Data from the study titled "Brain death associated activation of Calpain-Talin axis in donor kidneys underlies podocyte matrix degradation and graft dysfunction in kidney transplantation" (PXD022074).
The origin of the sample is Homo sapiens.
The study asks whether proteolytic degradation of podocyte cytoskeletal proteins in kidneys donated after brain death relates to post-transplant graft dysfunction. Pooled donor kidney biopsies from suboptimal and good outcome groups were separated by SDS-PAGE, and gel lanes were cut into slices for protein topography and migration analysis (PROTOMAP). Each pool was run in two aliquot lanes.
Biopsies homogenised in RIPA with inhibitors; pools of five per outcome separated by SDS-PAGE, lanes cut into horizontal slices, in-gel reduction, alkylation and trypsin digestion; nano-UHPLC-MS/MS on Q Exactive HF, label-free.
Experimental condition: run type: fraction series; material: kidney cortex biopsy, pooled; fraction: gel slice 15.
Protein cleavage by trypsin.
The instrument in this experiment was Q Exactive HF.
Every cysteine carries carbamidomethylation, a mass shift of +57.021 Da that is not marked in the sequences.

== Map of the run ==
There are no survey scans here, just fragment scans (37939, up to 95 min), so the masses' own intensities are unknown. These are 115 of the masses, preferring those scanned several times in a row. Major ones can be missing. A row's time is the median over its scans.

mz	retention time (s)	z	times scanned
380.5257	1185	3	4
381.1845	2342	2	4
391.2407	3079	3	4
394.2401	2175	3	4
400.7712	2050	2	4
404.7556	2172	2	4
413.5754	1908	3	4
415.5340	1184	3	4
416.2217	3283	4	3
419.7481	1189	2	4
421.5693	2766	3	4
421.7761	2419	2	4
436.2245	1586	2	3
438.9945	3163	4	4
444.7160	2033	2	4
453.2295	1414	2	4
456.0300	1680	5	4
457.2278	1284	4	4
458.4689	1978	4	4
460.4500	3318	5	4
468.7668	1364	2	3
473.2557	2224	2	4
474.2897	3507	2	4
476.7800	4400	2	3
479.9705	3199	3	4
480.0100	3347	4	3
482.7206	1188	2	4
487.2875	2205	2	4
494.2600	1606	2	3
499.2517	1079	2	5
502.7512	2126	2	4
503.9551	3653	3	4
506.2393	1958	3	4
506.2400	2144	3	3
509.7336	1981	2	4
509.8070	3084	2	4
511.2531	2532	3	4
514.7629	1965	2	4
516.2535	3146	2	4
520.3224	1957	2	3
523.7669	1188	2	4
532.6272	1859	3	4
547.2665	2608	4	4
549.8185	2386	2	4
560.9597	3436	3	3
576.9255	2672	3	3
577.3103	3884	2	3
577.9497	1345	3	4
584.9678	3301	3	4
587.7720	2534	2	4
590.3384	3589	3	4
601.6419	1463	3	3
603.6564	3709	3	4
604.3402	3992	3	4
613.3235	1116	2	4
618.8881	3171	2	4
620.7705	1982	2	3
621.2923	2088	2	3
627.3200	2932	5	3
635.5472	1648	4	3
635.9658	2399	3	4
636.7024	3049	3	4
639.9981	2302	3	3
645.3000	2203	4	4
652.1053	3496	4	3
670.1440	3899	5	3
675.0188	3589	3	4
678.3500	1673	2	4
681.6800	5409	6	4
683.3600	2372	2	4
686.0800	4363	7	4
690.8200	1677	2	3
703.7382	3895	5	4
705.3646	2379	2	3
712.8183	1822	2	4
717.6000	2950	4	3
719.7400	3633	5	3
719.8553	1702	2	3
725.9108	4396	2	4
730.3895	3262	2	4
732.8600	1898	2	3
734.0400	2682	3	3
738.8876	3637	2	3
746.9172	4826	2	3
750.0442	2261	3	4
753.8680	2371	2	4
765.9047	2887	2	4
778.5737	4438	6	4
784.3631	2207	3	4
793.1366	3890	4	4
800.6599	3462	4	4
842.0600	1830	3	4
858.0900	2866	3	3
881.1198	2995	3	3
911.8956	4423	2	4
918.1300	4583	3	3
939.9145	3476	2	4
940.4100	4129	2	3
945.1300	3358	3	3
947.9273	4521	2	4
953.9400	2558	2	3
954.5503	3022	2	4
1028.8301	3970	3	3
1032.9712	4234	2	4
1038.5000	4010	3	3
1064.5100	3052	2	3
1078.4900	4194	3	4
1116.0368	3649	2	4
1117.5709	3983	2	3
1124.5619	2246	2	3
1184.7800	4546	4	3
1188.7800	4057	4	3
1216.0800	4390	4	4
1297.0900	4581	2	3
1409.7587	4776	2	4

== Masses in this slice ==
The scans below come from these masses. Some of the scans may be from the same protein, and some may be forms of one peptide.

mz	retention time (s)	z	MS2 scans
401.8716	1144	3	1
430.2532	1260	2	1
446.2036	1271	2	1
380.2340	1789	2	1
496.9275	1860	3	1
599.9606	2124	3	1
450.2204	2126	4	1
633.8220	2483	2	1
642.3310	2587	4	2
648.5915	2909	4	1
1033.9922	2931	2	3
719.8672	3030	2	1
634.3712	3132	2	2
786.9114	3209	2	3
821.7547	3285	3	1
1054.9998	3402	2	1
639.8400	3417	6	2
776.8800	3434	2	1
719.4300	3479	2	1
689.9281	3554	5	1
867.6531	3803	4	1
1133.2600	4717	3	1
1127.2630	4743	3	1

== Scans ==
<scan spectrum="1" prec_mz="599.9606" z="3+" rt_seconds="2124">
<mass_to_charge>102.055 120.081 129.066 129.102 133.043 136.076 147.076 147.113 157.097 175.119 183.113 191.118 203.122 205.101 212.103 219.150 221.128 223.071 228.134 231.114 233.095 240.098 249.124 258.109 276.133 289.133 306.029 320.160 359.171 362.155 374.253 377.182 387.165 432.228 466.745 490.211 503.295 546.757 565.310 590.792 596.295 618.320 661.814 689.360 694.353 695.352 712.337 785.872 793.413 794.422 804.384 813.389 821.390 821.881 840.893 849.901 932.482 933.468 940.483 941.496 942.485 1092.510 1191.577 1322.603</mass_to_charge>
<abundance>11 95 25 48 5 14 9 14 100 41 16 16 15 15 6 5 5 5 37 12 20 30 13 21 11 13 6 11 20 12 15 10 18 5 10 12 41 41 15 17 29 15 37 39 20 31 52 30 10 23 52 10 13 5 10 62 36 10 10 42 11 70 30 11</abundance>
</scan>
Proposed peptide: VGAFTMVCKDADEAKR
Reliability: confident, 99%
Competing matches: none close
Source protein: Aspartate aminotransferase, mitochondrial (GOT2, P00505)
Explained peaks: immonium E 102.055; immonium F 120.081; GA internal 129.066; a2 129.102; immonium C(cam) 133.043; b2 157.097; y1 175.119; MV-CO internal 203.122; TM-CO internal 205.101; FT-CO internal 221.128; b3 228.134; MV internal 231.114; TM internal 233.095; FT internal 249.124; GAF internal 276.133; CK internal 289.133; AFT internal 320.160; y3 374.253; GAFT internal 377.182; y8(2+) 466.745; y4 503.295; y9(2+) 546.757; y10(2+) 596.295; y5 618.320; y11(2+) 661.814; y6 689.360; y12(2+) 712.337; y13(2+) 785.872; y7 804.384; y14(2+) 821.390; y15-H2O(2+) 840.893; y15(2+) 849.901; y8 932.482; y9 1092.510; y10 1191.577

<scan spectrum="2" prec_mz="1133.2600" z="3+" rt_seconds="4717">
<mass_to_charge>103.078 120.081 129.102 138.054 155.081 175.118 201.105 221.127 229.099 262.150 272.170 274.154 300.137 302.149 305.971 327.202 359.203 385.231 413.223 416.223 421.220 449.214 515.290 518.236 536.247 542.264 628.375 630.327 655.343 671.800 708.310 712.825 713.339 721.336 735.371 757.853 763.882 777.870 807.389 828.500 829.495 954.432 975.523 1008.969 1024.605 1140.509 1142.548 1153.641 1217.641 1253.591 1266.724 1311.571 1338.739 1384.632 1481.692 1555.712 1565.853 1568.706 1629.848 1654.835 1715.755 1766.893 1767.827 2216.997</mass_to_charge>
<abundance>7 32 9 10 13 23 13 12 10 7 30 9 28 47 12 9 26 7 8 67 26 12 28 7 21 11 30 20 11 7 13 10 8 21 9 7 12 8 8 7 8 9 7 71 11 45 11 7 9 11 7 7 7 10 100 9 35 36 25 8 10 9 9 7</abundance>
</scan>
Proposed peptide: VNLIGEHTDYNQGLVLPMALELM[Oxidation]TVLVGSPR picked at isotope +2
Reliability: confident, 99%
Competing matches: none close
Source protein: Galactokinase (GALK1, P51570)
Explained peaks: y1 175.118; y2 272.170; PMA internal 300.137; b3 327.202; y3 359.203; y4 416.223; y5 515.290; PMALE internal 542.264; y6 628.375; PMALEL internal 655.343; b13-NH3(2+) 712.825; b13(2+) 721.336; b14(2+) 777.870; y8 828.500; y9 975.523; y10-CH4SO 1024.605; b10 1142.548; y11 1217.641; b12 1384.632; y15-CH4SO 1565.853; y15 1629.848; b16 1766.893

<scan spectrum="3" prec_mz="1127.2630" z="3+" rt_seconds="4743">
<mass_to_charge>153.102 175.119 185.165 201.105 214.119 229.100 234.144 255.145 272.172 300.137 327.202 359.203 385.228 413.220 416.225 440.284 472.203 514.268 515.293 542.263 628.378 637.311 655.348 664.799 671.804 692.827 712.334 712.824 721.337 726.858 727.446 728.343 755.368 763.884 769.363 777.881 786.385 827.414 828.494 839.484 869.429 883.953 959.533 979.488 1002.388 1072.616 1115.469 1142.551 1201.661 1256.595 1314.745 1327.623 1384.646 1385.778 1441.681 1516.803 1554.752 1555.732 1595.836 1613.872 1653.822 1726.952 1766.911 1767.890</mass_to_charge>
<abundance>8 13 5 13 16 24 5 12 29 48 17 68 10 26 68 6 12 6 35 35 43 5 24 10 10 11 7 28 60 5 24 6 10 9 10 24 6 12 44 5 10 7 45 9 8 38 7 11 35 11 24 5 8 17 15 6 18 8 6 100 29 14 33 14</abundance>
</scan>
Proposed peptide: VNLIGEHTDYNQGLVLPMALELMTVLVGSPR
Reliability: confident, 99%
Competing matches: none close
Source protein: Galactokinase (GALK1, P51570)
Explained peaks: y1 175.119; PM-CO internal 201.105; b2 214.119; PM internal 229.100; y2-NH3 255.145; y2 272.172; PMA internal 300.137; b3 327.202; y3 359.203; LPMA internal 413.220; y4 416.225; b4 440.284; y5 515.293; PMALE internal 542.263; y6 628.378; PMALEL internal 655.348; b12(2+) 692.827; b13-H2O(2+) 712.334; b13-NH3(2+) 712.824; b13(2+) 721.337; y7 727.446; b14-NH3(2+) 769.363; b14(2+) 777.881; b15(2+) 827.414; y8 828.494; b16(2+) 883.953; y9 959.533; b9 979.488; y10 1072.616; b10 1142.551; y11 1201.661; b11 1256.595; y12 1314.745; b12 1384.646; y13 1385.778; b13 1441.681; b14 1554.752; y15 1613.872; b15 1653.822; y16 1726.952; b16 1766.911

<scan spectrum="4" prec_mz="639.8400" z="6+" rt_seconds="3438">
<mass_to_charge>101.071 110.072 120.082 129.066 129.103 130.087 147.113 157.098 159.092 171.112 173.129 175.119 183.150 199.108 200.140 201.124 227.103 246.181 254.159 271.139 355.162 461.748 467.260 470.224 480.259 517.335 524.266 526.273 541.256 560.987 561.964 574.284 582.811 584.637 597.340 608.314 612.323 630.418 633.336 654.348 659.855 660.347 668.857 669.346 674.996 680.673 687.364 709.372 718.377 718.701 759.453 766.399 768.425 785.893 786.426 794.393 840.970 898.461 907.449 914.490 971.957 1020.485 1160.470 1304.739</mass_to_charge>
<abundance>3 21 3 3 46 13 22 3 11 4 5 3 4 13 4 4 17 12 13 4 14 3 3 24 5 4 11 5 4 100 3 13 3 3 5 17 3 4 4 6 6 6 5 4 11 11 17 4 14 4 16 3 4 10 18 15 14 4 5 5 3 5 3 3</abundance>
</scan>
Proposed peptide: IPEQSVLLLHACAHNPTGVDPRPEQWKEIATVVK picked at isotope +1
Reliability: possible, 45%
Competing matches: IPEQSVLLLHACAHN[Deamidated]PTGVDPRPEQWKEIATVVK (unlikely, 35%)
Source protein: Aspartate aminotransferase, mitochondrial (GOT2, P00505), if the peptide is right
Explained peaks (best match): immonium Q 101.071; immonium H 110.072; y1-H2O 129.103; y1-NH3 130.087; y1 147.113; immonium W 159.092; y3(2+) 173.129; a2 183.150; y2 246.181; PEQ internal 355.162; PTGVD internal 470.224; PRPE internal 480.259; y5 517.335; y14(3+) 560.987; b15(3+) 561.964; PRPEQ internal 608.314; y6 630.418; b6 654.348; y7 759.453; PRPEQW internal 794.393; y14(2+) 840.970

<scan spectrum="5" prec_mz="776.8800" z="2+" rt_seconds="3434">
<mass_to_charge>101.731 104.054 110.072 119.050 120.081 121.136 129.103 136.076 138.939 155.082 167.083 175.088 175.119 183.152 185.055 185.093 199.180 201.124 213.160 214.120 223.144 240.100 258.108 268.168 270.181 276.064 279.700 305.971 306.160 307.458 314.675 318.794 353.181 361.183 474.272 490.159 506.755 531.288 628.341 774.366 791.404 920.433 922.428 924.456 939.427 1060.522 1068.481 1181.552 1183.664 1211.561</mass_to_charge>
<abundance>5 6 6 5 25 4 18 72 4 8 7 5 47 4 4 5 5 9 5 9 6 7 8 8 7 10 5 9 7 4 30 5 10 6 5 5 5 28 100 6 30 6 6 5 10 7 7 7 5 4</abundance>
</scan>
Proposed peptide: EQLLEGDFTVNMR picked at isotope +1
Reliability: confident, 99%
Competing matches: none close
Source protein: TBC1 domain family member 13 (TBC1D13, Q9NVG8)
Explained peaks: immonium M 104.054; immonium F 120.081; y1 175.119; b2-H2O 240.100; b2 258.108; y2 306.160; b3-H2O 353.181; y8 939.427; y9 1068.481; y10 1181.552

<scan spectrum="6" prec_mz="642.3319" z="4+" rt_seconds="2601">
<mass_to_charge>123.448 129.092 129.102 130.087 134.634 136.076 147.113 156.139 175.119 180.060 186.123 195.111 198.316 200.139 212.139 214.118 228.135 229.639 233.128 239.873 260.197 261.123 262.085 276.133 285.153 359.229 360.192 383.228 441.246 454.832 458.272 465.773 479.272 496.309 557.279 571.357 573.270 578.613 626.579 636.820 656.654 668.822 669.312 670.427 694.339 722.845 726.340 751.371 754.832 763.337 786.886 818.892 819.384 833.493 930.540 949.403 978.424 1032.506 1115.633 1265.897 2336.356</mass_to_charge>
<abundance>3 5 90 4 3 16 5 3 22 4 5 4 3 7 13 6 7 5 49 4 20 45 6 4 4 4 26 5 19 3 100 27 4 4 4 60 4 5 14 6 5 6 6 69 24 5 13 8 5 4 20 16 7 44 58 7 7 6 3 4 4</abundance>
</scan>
Proposed peptide: KM[Oxidation]NLGVGAYRDDN[Deamidated]GKPYVLPSVR
Reliability: possible, 60%
Competing matches: KM[Oxidation]N[Deamidated]LGVGAYRDDNGKPYVLPSVR (unlikely, 25%)
Source protein: Aspartate aminotransferase, mitochondrial (GOT2, P00505)
Explained peaks (best match): immonium Y 136.076; y1 175.119; GK internal 186.123; NL-CO internal 200.139; b2-CH4SO 212.139; GVG internal 214.118; NL internal 228.135; y4(2+) 229.639; PY-CO internal 233.128; PY internal 261.123; M[Oxidation]N internal 262.085; NLG internal 285.153; PYV internal 360.192; y4-NH3 441.246; y4 458.272; y8(2+) 465.773; y5 571.357; b16(3+) 578.613; b12(2+) 668.822; y6 670.427; b13(2+) 726.340; b15(2+) 818.892; y7 833.493; y8 930.540

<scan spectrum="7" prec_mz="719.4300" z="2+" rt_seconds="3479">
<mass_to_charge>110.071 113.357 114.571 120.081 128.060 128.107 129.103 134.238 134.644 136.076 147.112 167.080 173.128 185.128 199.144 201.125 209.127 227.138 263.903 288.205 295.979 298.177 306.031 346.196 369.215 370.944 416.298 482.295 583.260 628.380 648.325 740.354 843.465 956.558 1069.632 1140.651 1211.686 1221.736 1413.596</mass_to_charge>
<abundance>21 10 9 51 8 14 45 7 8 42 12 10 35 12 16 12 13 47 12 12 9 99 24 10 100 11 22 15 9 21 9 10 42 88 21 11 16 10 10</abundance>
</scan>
Proposed peptide: [Acetyl]-IAAAILNTPDLRK
Reliability: probable, 85%
Competing matches: none close
Source protein: Aspartate aminotransferase, mitochondrial (GOT2, P00505)
Explained peaks: a1 128.107; y1-H2O 129.103; y1 147.112; AI internal 185.128; a2 199.144; b2-H2O 209.127; b2 227.138; b3 298.177; b4 369.215; y3 416.298; b5 482.295; y5 628.380; y7 843.465; y8 956.558; y9 1069.632; y10 1140.651

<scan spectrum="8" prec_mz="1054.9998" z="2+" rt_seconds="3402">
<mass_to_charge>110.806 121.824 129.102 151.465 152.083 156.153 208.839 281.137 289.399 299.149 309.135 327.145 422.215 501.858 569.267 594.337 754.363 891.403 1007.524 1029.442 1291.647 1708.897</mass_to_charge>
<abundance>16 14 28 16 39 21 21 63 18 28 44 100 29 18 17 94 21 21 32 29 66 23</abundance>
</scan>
Proposed peptide: [Acetyl]-HFIEQGINVCLCQSYAK
Reliability: unlikely, 35%
Competing matches: none close
Source protein: Aspartate aminotransferase, mitochondrial (GOT2, P00505), if the peptide is right
Explained peaks: y1-H2O 129.102; a1 152.083; a2 299.149; b2-H2O 309.135; b2 327.145; b3-H2O 422.215; b4 569.267; b6 754.363; y8 1029.442

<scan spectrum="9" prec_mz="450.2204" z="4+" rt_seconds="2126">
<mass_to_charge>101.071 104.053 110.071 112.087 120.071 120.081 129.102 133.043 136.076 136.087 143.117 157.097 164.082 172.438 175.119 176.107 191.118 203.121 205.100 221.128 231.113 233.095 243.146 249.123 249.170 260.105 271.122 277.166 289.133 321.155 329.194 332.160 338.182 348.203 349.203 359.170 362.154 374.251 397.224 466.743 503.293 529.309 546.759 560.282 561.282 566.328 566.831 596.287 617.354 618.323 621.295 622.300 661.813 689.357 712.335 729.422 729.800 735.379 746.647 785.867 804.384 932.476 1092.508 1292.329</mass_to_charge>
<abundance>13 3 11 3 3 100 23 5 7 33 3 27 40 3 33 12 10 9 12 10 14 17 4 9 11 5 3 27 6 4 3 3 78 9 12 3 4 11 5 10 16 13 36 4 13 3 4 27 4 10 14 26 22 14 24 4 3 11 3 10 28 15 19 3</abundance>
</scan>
Same neutral mass as scan 1, at another charge and at about the same time. Shared peaks include that scan's y8, y8(2+), y9, y9(2+), y10(2+), y11(2+), y12(2+) and y13(2+).
Proposed peptide: VGAFTMVCKDADEAKR
Reliability: confident, 99%
Competing matches: none close
Source protein: Aspartate aminotransferase, mitochondrial (GOT2, P00505)
Explained peaks: immonium M 104.053; immonium R-NH3 112.087; immonium F 120.081; a2 129.102; immonium C(cam) 133.043; b2 157.097; y1 175.119; TM-CO internal 205.100; FT-CO internal 221.128; FT-H2O internal 231.113; TM internal 233.095; y4-H2O(2+) 243.146; FT internal 249.123; VC internal 260.105; CK internal 289.133; y3 374.251; y8(2+) 466.743; y4 503.293; y9(2+) 546.759; y10(2+) 596.287; y5 618.323; y11(2+) 661.813; y6 689.357; y12(2+) 712.335; y13(2+) 785.867; y7 804.384; y8 932.476; y9 1092.508

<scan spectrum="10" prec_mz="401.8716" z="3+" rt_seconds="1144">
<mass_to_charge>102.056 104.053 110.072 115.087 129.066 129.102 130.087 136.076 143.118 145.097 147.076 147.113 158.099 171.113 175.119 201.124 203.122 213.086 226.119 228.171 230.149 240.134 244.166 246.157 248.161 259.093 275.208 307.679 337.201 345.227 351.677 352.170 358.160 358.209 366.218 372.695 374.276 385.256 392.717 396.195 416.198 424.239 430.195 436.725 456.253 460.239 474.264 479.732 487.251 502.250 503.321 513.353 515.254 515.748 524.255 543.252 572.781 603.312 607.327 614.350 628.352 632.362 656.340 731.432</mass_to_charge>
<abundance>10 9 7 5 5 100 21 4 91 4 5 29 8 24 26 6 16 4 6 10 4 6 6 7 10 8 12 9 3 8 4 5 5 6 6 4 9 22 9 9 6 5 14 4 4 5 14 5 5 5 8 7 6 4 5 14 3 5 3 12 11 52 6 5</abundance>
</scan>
Proposed peptide: RRQCEEVAR
Reliability: probable, 90%
Competing matches: none close
Source protein: Galactokinase (GALK1, P51570)
Explained peaks: immonium E 102.056; y1 175.119; y2 246.157; y3 345.227; p-NH3(3+) 396.195; b3-NH3 424.239; b6(2+) 430.195; y4-H2O 456.253; y4 474.264; b7(2+) 479.732; b8(2+) 515.254; y8-NH3(2+) 515.748; y8(2+) 524.255; y5 603.312

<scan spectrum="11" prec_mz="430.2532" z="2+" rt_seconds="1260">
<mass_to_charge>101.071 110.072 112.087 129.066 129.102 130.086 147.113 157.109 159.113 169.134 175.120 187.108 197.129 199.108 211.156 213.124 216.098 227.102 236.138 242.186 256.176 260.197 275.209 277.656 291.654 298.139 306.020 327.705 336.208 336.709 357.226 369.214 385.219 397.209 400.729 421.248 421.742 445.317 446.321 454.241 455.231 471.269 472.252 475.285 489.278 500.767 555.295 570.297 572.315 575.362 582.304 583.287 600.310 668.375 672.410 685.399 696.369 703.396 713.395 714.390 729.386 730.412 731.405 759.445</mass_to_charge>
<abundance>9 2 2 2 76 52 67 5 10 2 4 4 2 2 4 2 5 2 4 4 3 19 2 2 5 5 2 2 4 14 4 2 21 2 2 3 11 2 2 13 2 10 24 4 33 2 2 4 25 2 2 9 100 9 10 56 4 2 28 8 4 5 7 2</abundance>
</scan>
Proposed peptide: RVESQLK
Reliability: confident, 99%
Competing matches: none close
Source protein: Aspartate aminotransferase, mitochondrial (GOT2, P00505)
Explained peaks: immonium Q 101.071; immonium R-NH3 112.087; y1-H2O 129.102; y1-NH3 130.086; y1 147.113; SQ internal 216.098; y2-H2O 242.186; b2 256.176; y2 260.197; b5-H2O(2+) 291.654; a3 357.226; b3 385.219; p-H2O(2+) 421.248; p-NH3(2+) 421.742; b4-H2O 454.241; b4 472.252; y4 475.285; a5 572.315; b5-H2O 582.304; b5-NH3 583.287; b5 600.310; a6 685.399; b6-NH3 696.369; y6 703.396; b6 713.395

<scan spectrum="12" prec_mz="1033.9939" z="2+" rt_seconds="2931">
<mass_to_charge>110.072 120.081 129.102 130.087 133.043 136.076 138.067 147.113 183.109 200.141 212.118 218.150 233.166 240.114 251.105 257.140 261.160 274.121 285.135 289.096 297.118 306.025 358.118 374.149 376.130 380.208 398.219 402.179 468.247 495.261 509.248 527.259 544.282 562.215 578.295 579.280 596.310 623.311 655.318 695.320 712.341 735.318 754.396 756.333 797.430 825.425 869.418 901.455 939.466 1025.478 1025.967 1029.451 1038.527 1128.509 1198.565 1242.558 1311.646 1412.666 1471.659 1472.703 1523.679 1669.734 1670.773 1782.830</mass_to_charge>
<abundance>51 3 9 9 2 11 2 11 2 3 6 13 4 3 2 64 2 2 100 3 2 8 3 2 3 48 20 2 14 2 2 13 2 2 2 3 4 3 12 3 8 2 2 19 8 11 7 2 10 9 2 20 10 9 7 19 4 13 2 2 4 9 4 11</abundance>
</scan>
Proposed peptide: HFIEQGINVCLCQSYAK
Reliability: confident, 99%
Competing matches: none close
Source protein: Aspartate aminotransferase, mitochondrial (GOT2, P00505)
Explained peaks: immonium H 110.072; immonium F 120.081; y1-H2O 129.102; y1-NH3 130.087; immonium C(cam) 133.043; immonium Y 136.076; y1 147.113; y2 218.150; FI-CO internal 233.166; SY internal 251.105; a2 257.140; FI internal 261.160; CL internal 274.121; b2 285.135; CQ internal 289.096; CQS-H2O internal 358.118; NVC internal 374.149; CQS internal 376.130; b3-H2O 380.208; b3 398.219; LCQ internal 402.179; y4 468.247; b4-H2O 509.248; b4 527.259; CLCQ internal 562.215; y5-H2O 578.295; y5-NH3 579.280; y5 596.310; b5 655.318; b6-NH3 695.320; b6 712.341; y6 756.333; a7 797.430; b7 825.425; y7 869.418; b8 939.466; p-NH3(2+) 1025.478; y8 1029.451; b9 1038.527; y9 1128.509; b10 1198.565; y10 1242.558; b11 1311.646; y12 1412.666; y13-NH3 1523.679; b14-NH3 1669.734; y15 1782.830

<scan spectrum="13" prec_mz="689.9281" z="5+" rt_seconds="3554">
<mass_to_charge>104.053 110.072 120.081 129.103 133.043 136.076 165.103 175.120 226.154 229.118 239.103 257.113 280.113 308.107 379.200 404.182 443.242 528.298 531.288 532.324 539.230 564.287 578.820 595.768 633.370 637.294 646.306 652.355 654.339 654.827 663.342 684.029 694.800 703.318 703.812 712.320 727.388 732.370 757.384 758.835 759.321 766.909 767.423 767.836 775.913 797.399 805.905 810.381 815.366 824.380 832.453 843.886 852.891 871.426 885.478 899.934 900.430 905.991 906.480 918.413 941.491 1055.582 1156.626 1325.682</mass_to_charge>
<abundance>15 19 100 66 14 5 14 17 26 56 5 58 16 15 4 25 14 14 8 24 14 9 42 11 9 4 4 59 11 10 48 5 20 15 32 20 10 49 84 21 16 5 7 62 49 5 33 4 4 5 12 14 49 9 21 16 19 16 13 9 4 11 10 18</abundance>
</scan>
Proposed peptide: EGSTHNWQHITDQIGMFCFTGLKPEQVER
Reliability: confident, 99%
Competing matches: none close
Source protein: Aspartate aminotransferase, mitochondrial (GOT2, P00505)
Explained peaks: immonium M 104.053; immonium H 110.072; immonium F 120.081; immonium C(cam) 133.043; y1 175.120; KP internal 226.154; VE internal 229.118; FC-CO internal 280.113; FC internal 308.107; y6(2+) 379.200; y7(2+) 443.242; y9(2+) 528.298; y4 531.288; b9(2+) 539.230; y10(2+) 578.820; b10(2+) 595.768; b11-H2O(2+) 637.294; y11(2+) 652.355; b12-H2O(2+) 694.800; b12(2+) 703.812; y12(2+) 732.370; y6 757.384; b13-H2O(2+) 758.835; b13-NH3(2+) 759.321; b13(2+) 767.836; y13-NH3(2+) 797.399; y13(2+) 805.905; b14-H2O(2+) 815.366; b14(2+) 824.380; b15-H2O(2+) 843.886; b15(2+) 852.891; y14(2+) 871.426; y7 885.478; y15(2+) 899.934; y15(2+) iso1 900.430; b16(2+) 918.413; y9 1055.582; y10 1156.626

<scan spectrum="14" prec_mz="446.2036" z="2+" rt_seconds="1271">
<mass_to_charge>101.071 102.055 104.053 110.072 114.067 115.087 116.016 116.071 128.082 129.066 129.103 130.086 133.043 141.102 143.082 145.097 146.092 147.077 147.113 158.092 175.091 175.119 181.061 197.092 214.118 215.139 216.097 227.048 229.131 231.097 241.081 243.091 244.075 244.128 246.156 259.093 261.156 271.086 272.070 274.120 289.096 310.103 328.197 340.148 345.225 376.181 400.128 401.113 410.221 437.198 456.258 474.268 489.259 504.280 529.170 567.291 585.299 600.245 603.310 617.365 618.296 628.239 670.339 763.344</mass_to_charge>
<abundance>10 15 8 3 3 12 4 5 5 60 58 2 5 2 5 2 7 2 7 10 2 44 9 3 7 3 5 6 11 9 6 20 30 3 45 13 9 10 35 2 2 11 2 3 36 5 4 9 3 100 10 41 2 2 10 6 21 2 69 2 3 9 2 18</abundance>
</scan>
Compared with scan 10, the neutral mass is about 312.20 Da lighter. Recurring here: that scan's y1, y2, y3, y4 and y5.
Proposed peptide: QCEEVAR
Reliability: confident, 99%
Competing matches: none close
Source protein: Galactokinase (GALK1, P51570)
Explained peaks: a1 101.071; immonium E 102.055; immonium C(cam) 133.043; y1-NH3 158.092; y1 175.119; y2-NH3 229.131; EE-CO internal 231.097; EE-H2O internal 241.081; y2 246.156; EE internal 259.093; b2-H2O 271.086; b2-NH3 272.070; b2 289.096; y3-NH3 328.197; y3 345.225; b3-H2O 400.128; b3-NH3 401.113; p-H2O(2+) 437.198; y4-H2O 456.258; y4 474.268; b4-H2O 529.170; y5-H2O 585.299; y5 603.310; b5-H2O 628.239; y6 763.344

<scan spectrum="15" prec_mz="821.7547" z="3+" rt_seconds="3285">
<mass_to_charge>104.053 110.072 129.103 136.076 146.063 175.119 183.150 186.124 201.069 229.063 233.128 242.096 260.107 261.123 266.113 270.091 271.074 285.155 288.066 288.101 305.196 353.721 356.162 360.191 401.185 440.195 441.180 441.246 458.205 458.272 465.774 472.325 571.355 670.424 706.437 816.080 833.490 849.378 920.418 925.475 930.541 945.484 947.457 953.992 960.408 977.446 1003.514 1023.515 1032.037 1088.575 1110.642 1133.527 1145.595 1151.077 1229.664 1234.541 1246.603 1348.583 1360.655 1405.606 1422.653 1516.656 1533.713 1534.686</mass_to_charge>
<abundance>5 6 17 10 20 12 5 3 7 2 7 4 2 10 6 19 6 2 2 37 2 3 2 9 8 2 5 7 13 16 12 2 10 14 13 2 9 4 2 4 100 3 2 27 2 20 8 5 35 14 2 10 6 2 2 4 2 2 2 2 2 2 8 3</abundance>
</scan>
Proposed peptide: [Delta:H(2)C(2)]-M[Oxidation]NLGVGAYRDDNGKPYVLPSVR
Reliability: likely, 80%
Competing matches: none close
Source protein: Aspartate aminotransferase, mitochondrial (GOT2, P00505), if the peptide is right
Explained peaks: immonium M 104.053; immonium Y 136.076; a1 146.063; y1 175.119; GK internal 186.124; PY-CO internal 233.128; a2 260.107; PY internal 261.123; b2-H2O 270.091; b2-NH3 271.074; NLG internal 285.155; b2 288.101; PYV internal 360.191; b3 401.185; b4-H2O 440.195; b4-NH3 441.180; y4-NH3 441.246; b4 458.205; y4 458.272; y8(2+) 465.774; y5 571.355; y6 670.424; p-NH3(3+) 816.080; y7 833.490; y16(2+) 925.475; y8 930.541; y17-NH3(2+) 945.484; y17(2+) 953.992; y18(2+) 1003.514; y19-NH3(2+) 1023.515; y19(2+) 1032.037; y20(2+) 1088.575; y21(2+) 1145.595; b11 1234.541; b12 1348.583; b13 1405.606; b14 1533.713

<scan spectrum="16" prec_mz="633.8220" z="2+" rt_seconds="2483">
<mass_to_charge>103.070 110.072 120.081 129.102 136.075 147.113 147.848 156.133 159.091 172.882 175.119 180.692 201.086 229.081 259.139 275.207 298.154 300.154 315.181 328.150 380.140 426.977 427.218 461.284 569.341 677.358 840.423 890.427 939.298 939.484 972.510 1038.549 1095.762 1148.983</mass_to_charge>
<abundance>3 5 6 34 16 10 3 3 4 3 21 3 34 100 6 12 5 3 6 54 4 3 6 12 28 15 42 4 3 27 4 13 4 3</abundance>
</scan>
Proposed peptide: [Delta:H(2)C(2)]-SDVVYTDWKK
Reliability: probable, 85%
Competing matches: none close
Source protein: Alpha-1-acid glycoprotein 1 (ORM1, P02763)
Explained peaks: y1-H2O 129.102; immonium Y 136.075; y1 147.113; immonium W 159.091; a2 201.086; b2 229.081; y2 275.207; a3 300.154; WK internal 315.181; b3 328.150; b4 427.218; y3 461.284; y5 677.358; y6 840.423; y7 939.484; y8 1038.549

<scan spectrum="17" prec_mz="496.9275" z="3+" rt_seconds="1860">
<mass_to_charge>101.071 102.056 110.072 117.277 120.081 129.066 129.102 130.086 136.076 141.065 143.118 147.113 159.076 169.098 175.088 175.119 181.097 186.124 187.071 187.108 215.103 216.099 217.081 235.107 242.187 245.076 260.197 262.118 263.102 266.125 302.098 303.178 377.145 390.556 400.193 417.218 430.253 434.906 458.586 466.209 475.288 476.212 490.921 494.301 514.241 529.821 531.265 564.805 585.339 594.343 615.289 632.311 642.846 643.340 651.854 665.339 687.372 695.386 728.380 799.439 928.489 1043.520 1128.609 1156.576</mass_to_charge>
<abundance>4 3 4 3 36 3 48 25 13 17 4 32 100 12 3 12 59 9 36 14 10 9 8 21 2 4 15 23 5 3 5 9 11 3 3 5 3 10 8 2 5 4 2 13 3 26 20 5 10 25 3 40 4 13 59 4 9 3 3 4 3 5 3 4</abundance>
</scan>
Against scan 11, the neutral mass is about 629.27 Da heavier. Recurring here: that scan's y1, y2 and y4.
Proposed peptide: DADEAKRVESQLK
Reliability: confident, 99%
Competing matches: none close
Source protein: Aspartate aminotransferase, mitochondrial (GOT2, P00505)
Explained peaks: immonium Q 101.071; immonium E 102.056; y1-H2O 129.102; y1-NH3 130.086; y1 147.113; a2 159.076; b2 187.071; SQ internal 216.099; ES internal 217.081; y2-H2O 242.187; DE internal 245.076; y2 260.197; b3 302.098; y7(2+) 430.253; y11(3+) 434.906; y12(3+) 458.586; y4 475.288; p-H2O(3+) 490.921; y8(2+) 494.301; y9(2+) 529.821; y10-H2O(2+) 585.339; y10(2+) 594.343; b11(2+) 615.289; y11-H2O(2+) 642.846; y11-NH3(2+) 643.340; y11(2+) 651.854; y12(2+) 687.372

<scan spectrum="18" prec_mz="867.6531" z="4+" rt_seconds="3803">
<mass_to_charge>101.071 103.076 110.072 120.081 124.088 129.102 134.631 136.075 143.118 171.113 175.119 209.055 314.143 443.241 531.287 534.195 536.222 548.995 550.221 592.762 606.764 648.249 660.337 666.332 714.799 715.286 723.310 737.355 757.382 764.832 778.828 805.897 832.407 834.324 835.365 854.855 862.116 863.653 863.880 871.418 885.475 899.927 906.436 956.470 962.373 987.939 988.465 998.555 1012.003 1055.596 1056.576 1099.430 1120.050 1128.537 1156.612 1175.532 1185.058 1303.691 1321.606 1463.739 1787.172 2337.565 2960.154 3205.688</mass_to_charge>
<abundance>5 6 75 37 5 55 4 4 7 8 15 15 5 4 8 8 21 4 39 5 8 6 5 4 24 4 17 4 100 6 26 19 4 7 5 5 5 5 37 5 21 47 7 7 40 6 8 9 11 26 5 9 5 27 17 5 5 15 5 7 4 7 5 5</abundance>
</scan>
Relative to scan 13, the neutral mass is about 21.98 Da heavier. Shared peaks include scan 13's y6, y7, y7(2+), y9, y10, y13(2+), y14(2+) and y15(2+). Moved by the same mass, divided by the ion's charge: that scan's b9(2+) to 550.221, b10(2+) to 606.764, b12(2+) to 714.799, b13(2+) to 778.828, b14(2+) to 835.365.
Proposed peptide: EGSTHNWQHITDQIGMFCFTGLKPEQVER, carrying a sodium ion in place of a proton (+21.982 Da) at an undetermined site
Reliability: probable, 90%
Competing matches: none close
Source protein: Aspartate aminotransferase, mitochondrial (GOT2, P00505)
Explained peaks: immonium Q 101.071; immonium H 110.072; immonium F 120.081; IG-CO internal 143.118; IG internal 171.113; y1 175.119; b2 209.055; y7(2+) 443.241; y4 531.287; b5 534.195; b9(2+) 550.221; b10(2+) 606.764; y5 660.337; b12(2+) 714.799; y6 757.382; b13(2+) 778.828; y13(2+) 805.897; b7 834.324; b14(2+) 835.365; b15(2+) 863.880; y14(2+) 871.418; y7 885.475; y15(2+) 899.927; y16(2+) 956.470; b8 962.373; y8 998.555; y17-NH3(2+) 1012.003; y9 1055.596; b9 1099.430; y19-NH3(2+) 1120.050; y19(2+) 1128.537; y10 1156.612; y11 1303.691; y12 1463.739

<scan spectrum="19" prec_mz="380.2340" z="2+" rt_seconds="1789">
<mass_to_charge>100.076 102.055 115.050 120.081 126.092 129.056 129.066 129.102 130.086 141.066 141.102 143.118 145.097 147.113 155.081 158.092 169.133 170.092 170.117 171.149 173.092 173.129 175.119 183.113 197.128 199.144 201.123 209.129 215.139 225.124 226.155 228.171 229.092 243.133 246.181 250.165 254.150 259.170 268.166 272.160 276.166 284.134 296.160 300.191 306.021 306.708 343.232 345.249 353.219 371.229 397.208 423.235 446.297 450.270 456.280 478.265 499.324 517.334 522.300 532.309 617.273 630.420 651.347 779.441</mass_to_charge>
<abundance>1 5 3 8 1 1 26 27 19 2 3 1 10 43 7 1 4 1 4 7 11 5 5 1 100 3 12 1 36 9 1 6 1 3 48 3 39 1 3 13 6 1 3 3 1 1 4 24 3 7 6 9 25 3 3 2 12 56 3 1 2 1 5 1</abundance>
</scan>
Proposed peptide: EIATVVK
Reliability: confident, 99%
Competing matches: none close
Source protein: Aspartate aminotransferase, mitochondrial (GOT2, P00505)
Explained peaks: a1 102.055; y1-H2O 129.102; y1-NH3 130.086; AT-CO internal 145.097; y1 147.113; AT-H2O internal 155.081; VV-CO internal 171.149; AT internal 173.092; TV-CO internal 173.129; TV-H2O internal 183.113; VV internal 199.144; TV internal 201.123; a2 215.139; b2-H2O 225.124; y2-H2O 228.171; b2 243.133; y2 246.181; y5-H2O(2+) 250.165; ATV-H2O internal 254.150; y5(2+) 259.170; ATV internal 272.160; b3-H2O 296.160; TVV internal 300.191; y6-H2O(2+) 306.708; y3 345.249; p-H2O(2+) 371.229; b4-H2O 397.208; y4 446.297; y5-H2O 499.324; y5 517.334; y6 630.420
Probable co-eluting peptide: GGNMKEVFTR/3 at m/z 380.19, with b2 115.050; y1 175.119; b3 229.092; y2 276.166; y3 423.235; y4 522.300; b6 617.273; y5 651.347; y6 779.441

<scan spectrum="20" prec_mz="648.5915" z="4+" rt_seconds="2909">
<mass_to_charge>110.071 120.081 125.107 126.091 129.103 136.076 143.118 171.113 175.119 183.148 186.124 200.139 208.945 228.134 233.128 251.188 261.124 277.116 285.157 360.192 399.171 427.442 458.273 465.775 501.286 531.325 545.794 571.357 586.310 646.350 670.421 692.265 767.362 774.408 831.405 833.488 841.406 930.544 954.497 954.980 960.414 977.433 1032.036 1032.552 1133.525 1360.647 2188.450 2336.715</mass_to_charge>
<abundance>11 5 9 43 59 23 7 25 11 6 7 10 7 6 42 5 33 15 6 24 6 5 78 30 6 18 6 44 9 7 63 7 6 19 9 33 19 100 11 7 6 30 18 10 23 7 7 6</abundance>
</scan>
Proposed peptide: [Acetyl]-KMNLGVGAYRDDNGKPYVLPSVR
Reliability: unlikely, 35%
Competing matches: none close
Source protein: Aspartate aminotransferase, mitochondrial (GOT2, P00505), if the peptide is right
Explained peaks: immonium Y 136.076; a1 143.118; b1 171.113; y1 175.119; GK internal 186.124; NL-CO internal 200.139; NL internal 228.134; PY-CO internal 233.128; PY internal 261.124; NLG internal 285.157; PYV internal 360.192; b3-NH3 399.171; y4 458.273; y8(2+) 465.775; y5 571.357; b5 586.310; y6 670.421; b14(2+) 767.362; b15(2+) 831.405; y7 833.488; y8 930.544; y19(2+) 1032.036

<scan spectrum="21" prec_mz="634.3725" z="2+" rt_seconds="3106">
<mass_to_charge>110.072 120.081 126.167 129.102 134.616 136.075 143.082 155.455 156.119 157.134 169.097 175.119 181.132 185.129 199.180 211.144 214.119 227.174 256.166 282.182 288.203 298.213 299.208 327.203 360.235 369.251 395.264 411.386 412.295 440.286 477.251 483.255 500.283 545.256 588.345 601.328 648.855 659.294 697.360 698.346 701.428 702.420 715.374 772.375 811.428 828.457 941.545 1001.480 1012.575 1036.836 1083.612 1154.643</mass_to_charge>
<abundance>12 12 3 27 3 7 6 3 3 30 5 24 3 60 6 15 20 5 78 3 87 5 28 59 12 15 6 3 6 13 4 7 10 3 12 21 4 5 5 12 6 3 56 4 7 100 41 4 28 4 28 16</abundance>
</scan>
Proposed peptide: IAAAILNTPDLR
Reliability: confident, 99%
Competing matches: none close
Source protein: Aspartate aminotransferase, mitochondrial (GOT2, P00505)
Explained peaks: AA internal 143.082; a2 157.134; y1 175.119; b2 185.129; IL-CO internal 199.180; AAA internal 214.119; IL internal 227.174; b3 256.166; y2 288.203; AIL internal 298.213; a4 299.208; b4 327.203; AAIL internal 369.251; a5 412.295; b5 440.286; y4-NH3 483.255; y4 500.283; y5 601.328; y6-H2O 697.360; y6-NH3 698.346; y6 715.374; y7-NH3 811.428; y7 828.457; y8 941.545; y9 1012.575; y10 1083.612; y11 1154.643

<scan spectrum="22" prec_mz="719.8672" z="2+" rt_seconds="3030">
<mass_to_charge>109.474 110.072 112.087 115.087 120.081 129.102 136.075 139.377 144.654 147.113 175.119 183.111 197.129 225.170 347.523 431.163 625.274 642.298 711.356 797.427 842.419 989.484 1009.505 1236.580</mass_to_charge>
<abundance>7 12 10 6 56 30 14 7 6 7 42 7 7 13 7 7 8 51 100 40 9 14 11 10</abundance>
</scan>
Proposed peptide: RLCPDISFFQR
Reliability: confident, 99%
Competing matches: none close
Source protein: TBC1 domain family member 13 (TBC1D13, Q9NVG8)
Explained peaks: immonium R-NH3 112.087; immonium F 120.081; y1 175.119; b5-NH3 625.274; b5 642.298; p-NH3(2+) 711.356; y6 797.427; b7 842.419; b8 989.484; y8 1009.505

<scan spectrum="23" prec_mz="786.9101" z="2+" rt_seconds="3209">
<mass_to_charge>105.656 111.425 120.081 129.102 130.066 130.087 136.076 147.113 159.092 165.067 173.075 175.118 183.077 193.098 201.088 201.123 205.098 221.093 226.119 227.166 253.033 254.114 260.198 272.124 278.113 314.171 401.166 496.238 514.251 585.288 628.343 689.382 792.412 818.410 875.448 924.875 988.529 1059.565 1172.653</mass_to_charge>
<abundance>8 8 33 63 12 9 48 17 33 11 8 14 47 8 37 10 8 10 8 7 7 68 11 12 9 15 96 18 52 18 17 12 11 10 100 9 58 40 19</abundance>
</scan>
Proposed peptide: [Acetyl]-ASAELALGENSEVLK
Reliability: probable, 85%
Competing matches: none close
Source protein: Aspartate aminotransferase, mitochondrial (GOT2, P00505)
Explained peaks: y1-H2O 129.102; y1-NH3 130.087; y1 147.113; b2-H2O 183.077; b2 201.088; b3-H2O 254.114; y2 260.198; b3 272.124; AEL internal 314.171; b4 401.166; b5-H2O 496.238; b5 514.251; b6 585.288; y6 689.382; y8 875.448; y9 988.529; y10 1059.565; y11 1172.653

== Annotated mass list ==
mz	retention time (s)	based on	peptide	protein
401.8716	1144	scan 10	RRQCEEVAR	GALK1
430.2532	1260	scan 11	RVESQLK	GOT2
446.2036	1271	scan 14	QCEEVAR	GALK1
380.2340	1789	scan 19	EIATVVK	GOT2
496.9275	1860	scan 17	DADEAKRVESQLK	GOT2
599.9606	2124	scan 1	VGAFTMVCKDADEAKR	GOT2
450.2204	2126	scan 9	VGAFTMVCKDADEAKR	GOT2
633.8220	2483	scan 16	[Delta:H(2)C(2)]-SDVVYTDWKK	ORM1
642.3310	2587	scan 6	KM[Oxidation]NLGVGAYRDDN[Deamidated]GKPYVLPSVR (site uncertain)	GOT2
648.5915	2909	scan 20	[Acetyl]-KMNLGVGAYRDDNGKPYVLPSVR (only a guess)	GOT2, if the peptide is right
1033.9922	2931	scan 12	HFIEQGINVCLCQSYAK	GOT2
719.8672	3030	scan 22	RLCPDISFFQR	TBC1D13
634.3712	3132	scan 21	IAAAILNTPDLR	GOT2
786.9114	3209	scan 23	[Acetyl]-ASAELALGENSEVLK	GOT2
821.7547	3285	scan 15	[Delta:H(2)C(2)]-M[Oxidation]NLGVGAYRDDNGKPYVLPSVR (uncertain)	GOT2, if the peptide is right
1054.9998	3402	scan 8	[Acetyl]-HFIEQGINVCLCQSYAK (only a guess)	GOT2, if the peptide is right
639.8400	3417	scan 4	IPEQSVLLLHACAHNPTGVDPRPEQWKEIATVVK picked at isotope +1 (only a guess)	GOT2, if the peptide is right
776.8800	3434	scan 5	EQLLEGDFTVNMR picked at isotope +1	TBC1D13
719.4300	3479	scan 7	[Acetyl]-IAAAILNTPDLRK	GOT2
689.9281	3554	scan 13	EGSTHNWQHITDQIGMFCFTGLKPEQVER	GOT2
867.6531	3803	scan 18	EGSTHNWQHITDQIGMFCFTGLKPEQVER plus a sodium ion in place of a proton (+21.982 Da), site not determined	GOT2
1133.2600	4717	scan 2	VNLIGEHTDYNQGLVLPMALELM[Oxidation]TVLVGSPR picked at isotope +2	GALK1
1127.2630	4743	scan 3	VNLIGEHTDYNQGLVLPMALELMTVLVGSPR	GALK1

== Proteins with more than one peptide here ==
- Scans 1, 6, 7, 9, 11, 12, 13, 17, 18, 19, 21 and 23: 10 peptides of Aspartate aminotransferase, mitochondrial (GOT2, P00505). These scans cover residues 59-81, 108-122, 228-234, 263-279, 288-309, 326-338 and 365-393 of its 430 residues. Scans 4, 8, 15 and 20 may belong here too.
- Scans 2, 3, 10 and 14: 3 peptides of Galactokinase (GALK1, P51570). These scans cover residues 38-68 and 240-248 of its 392 residues.
- Scans 5 and 22: 2 peptides of TBC1 domain family member 13 (TBC1D13, Q9NVG8). These scans cover residues 129-139 and 364-376 of its 400 residues.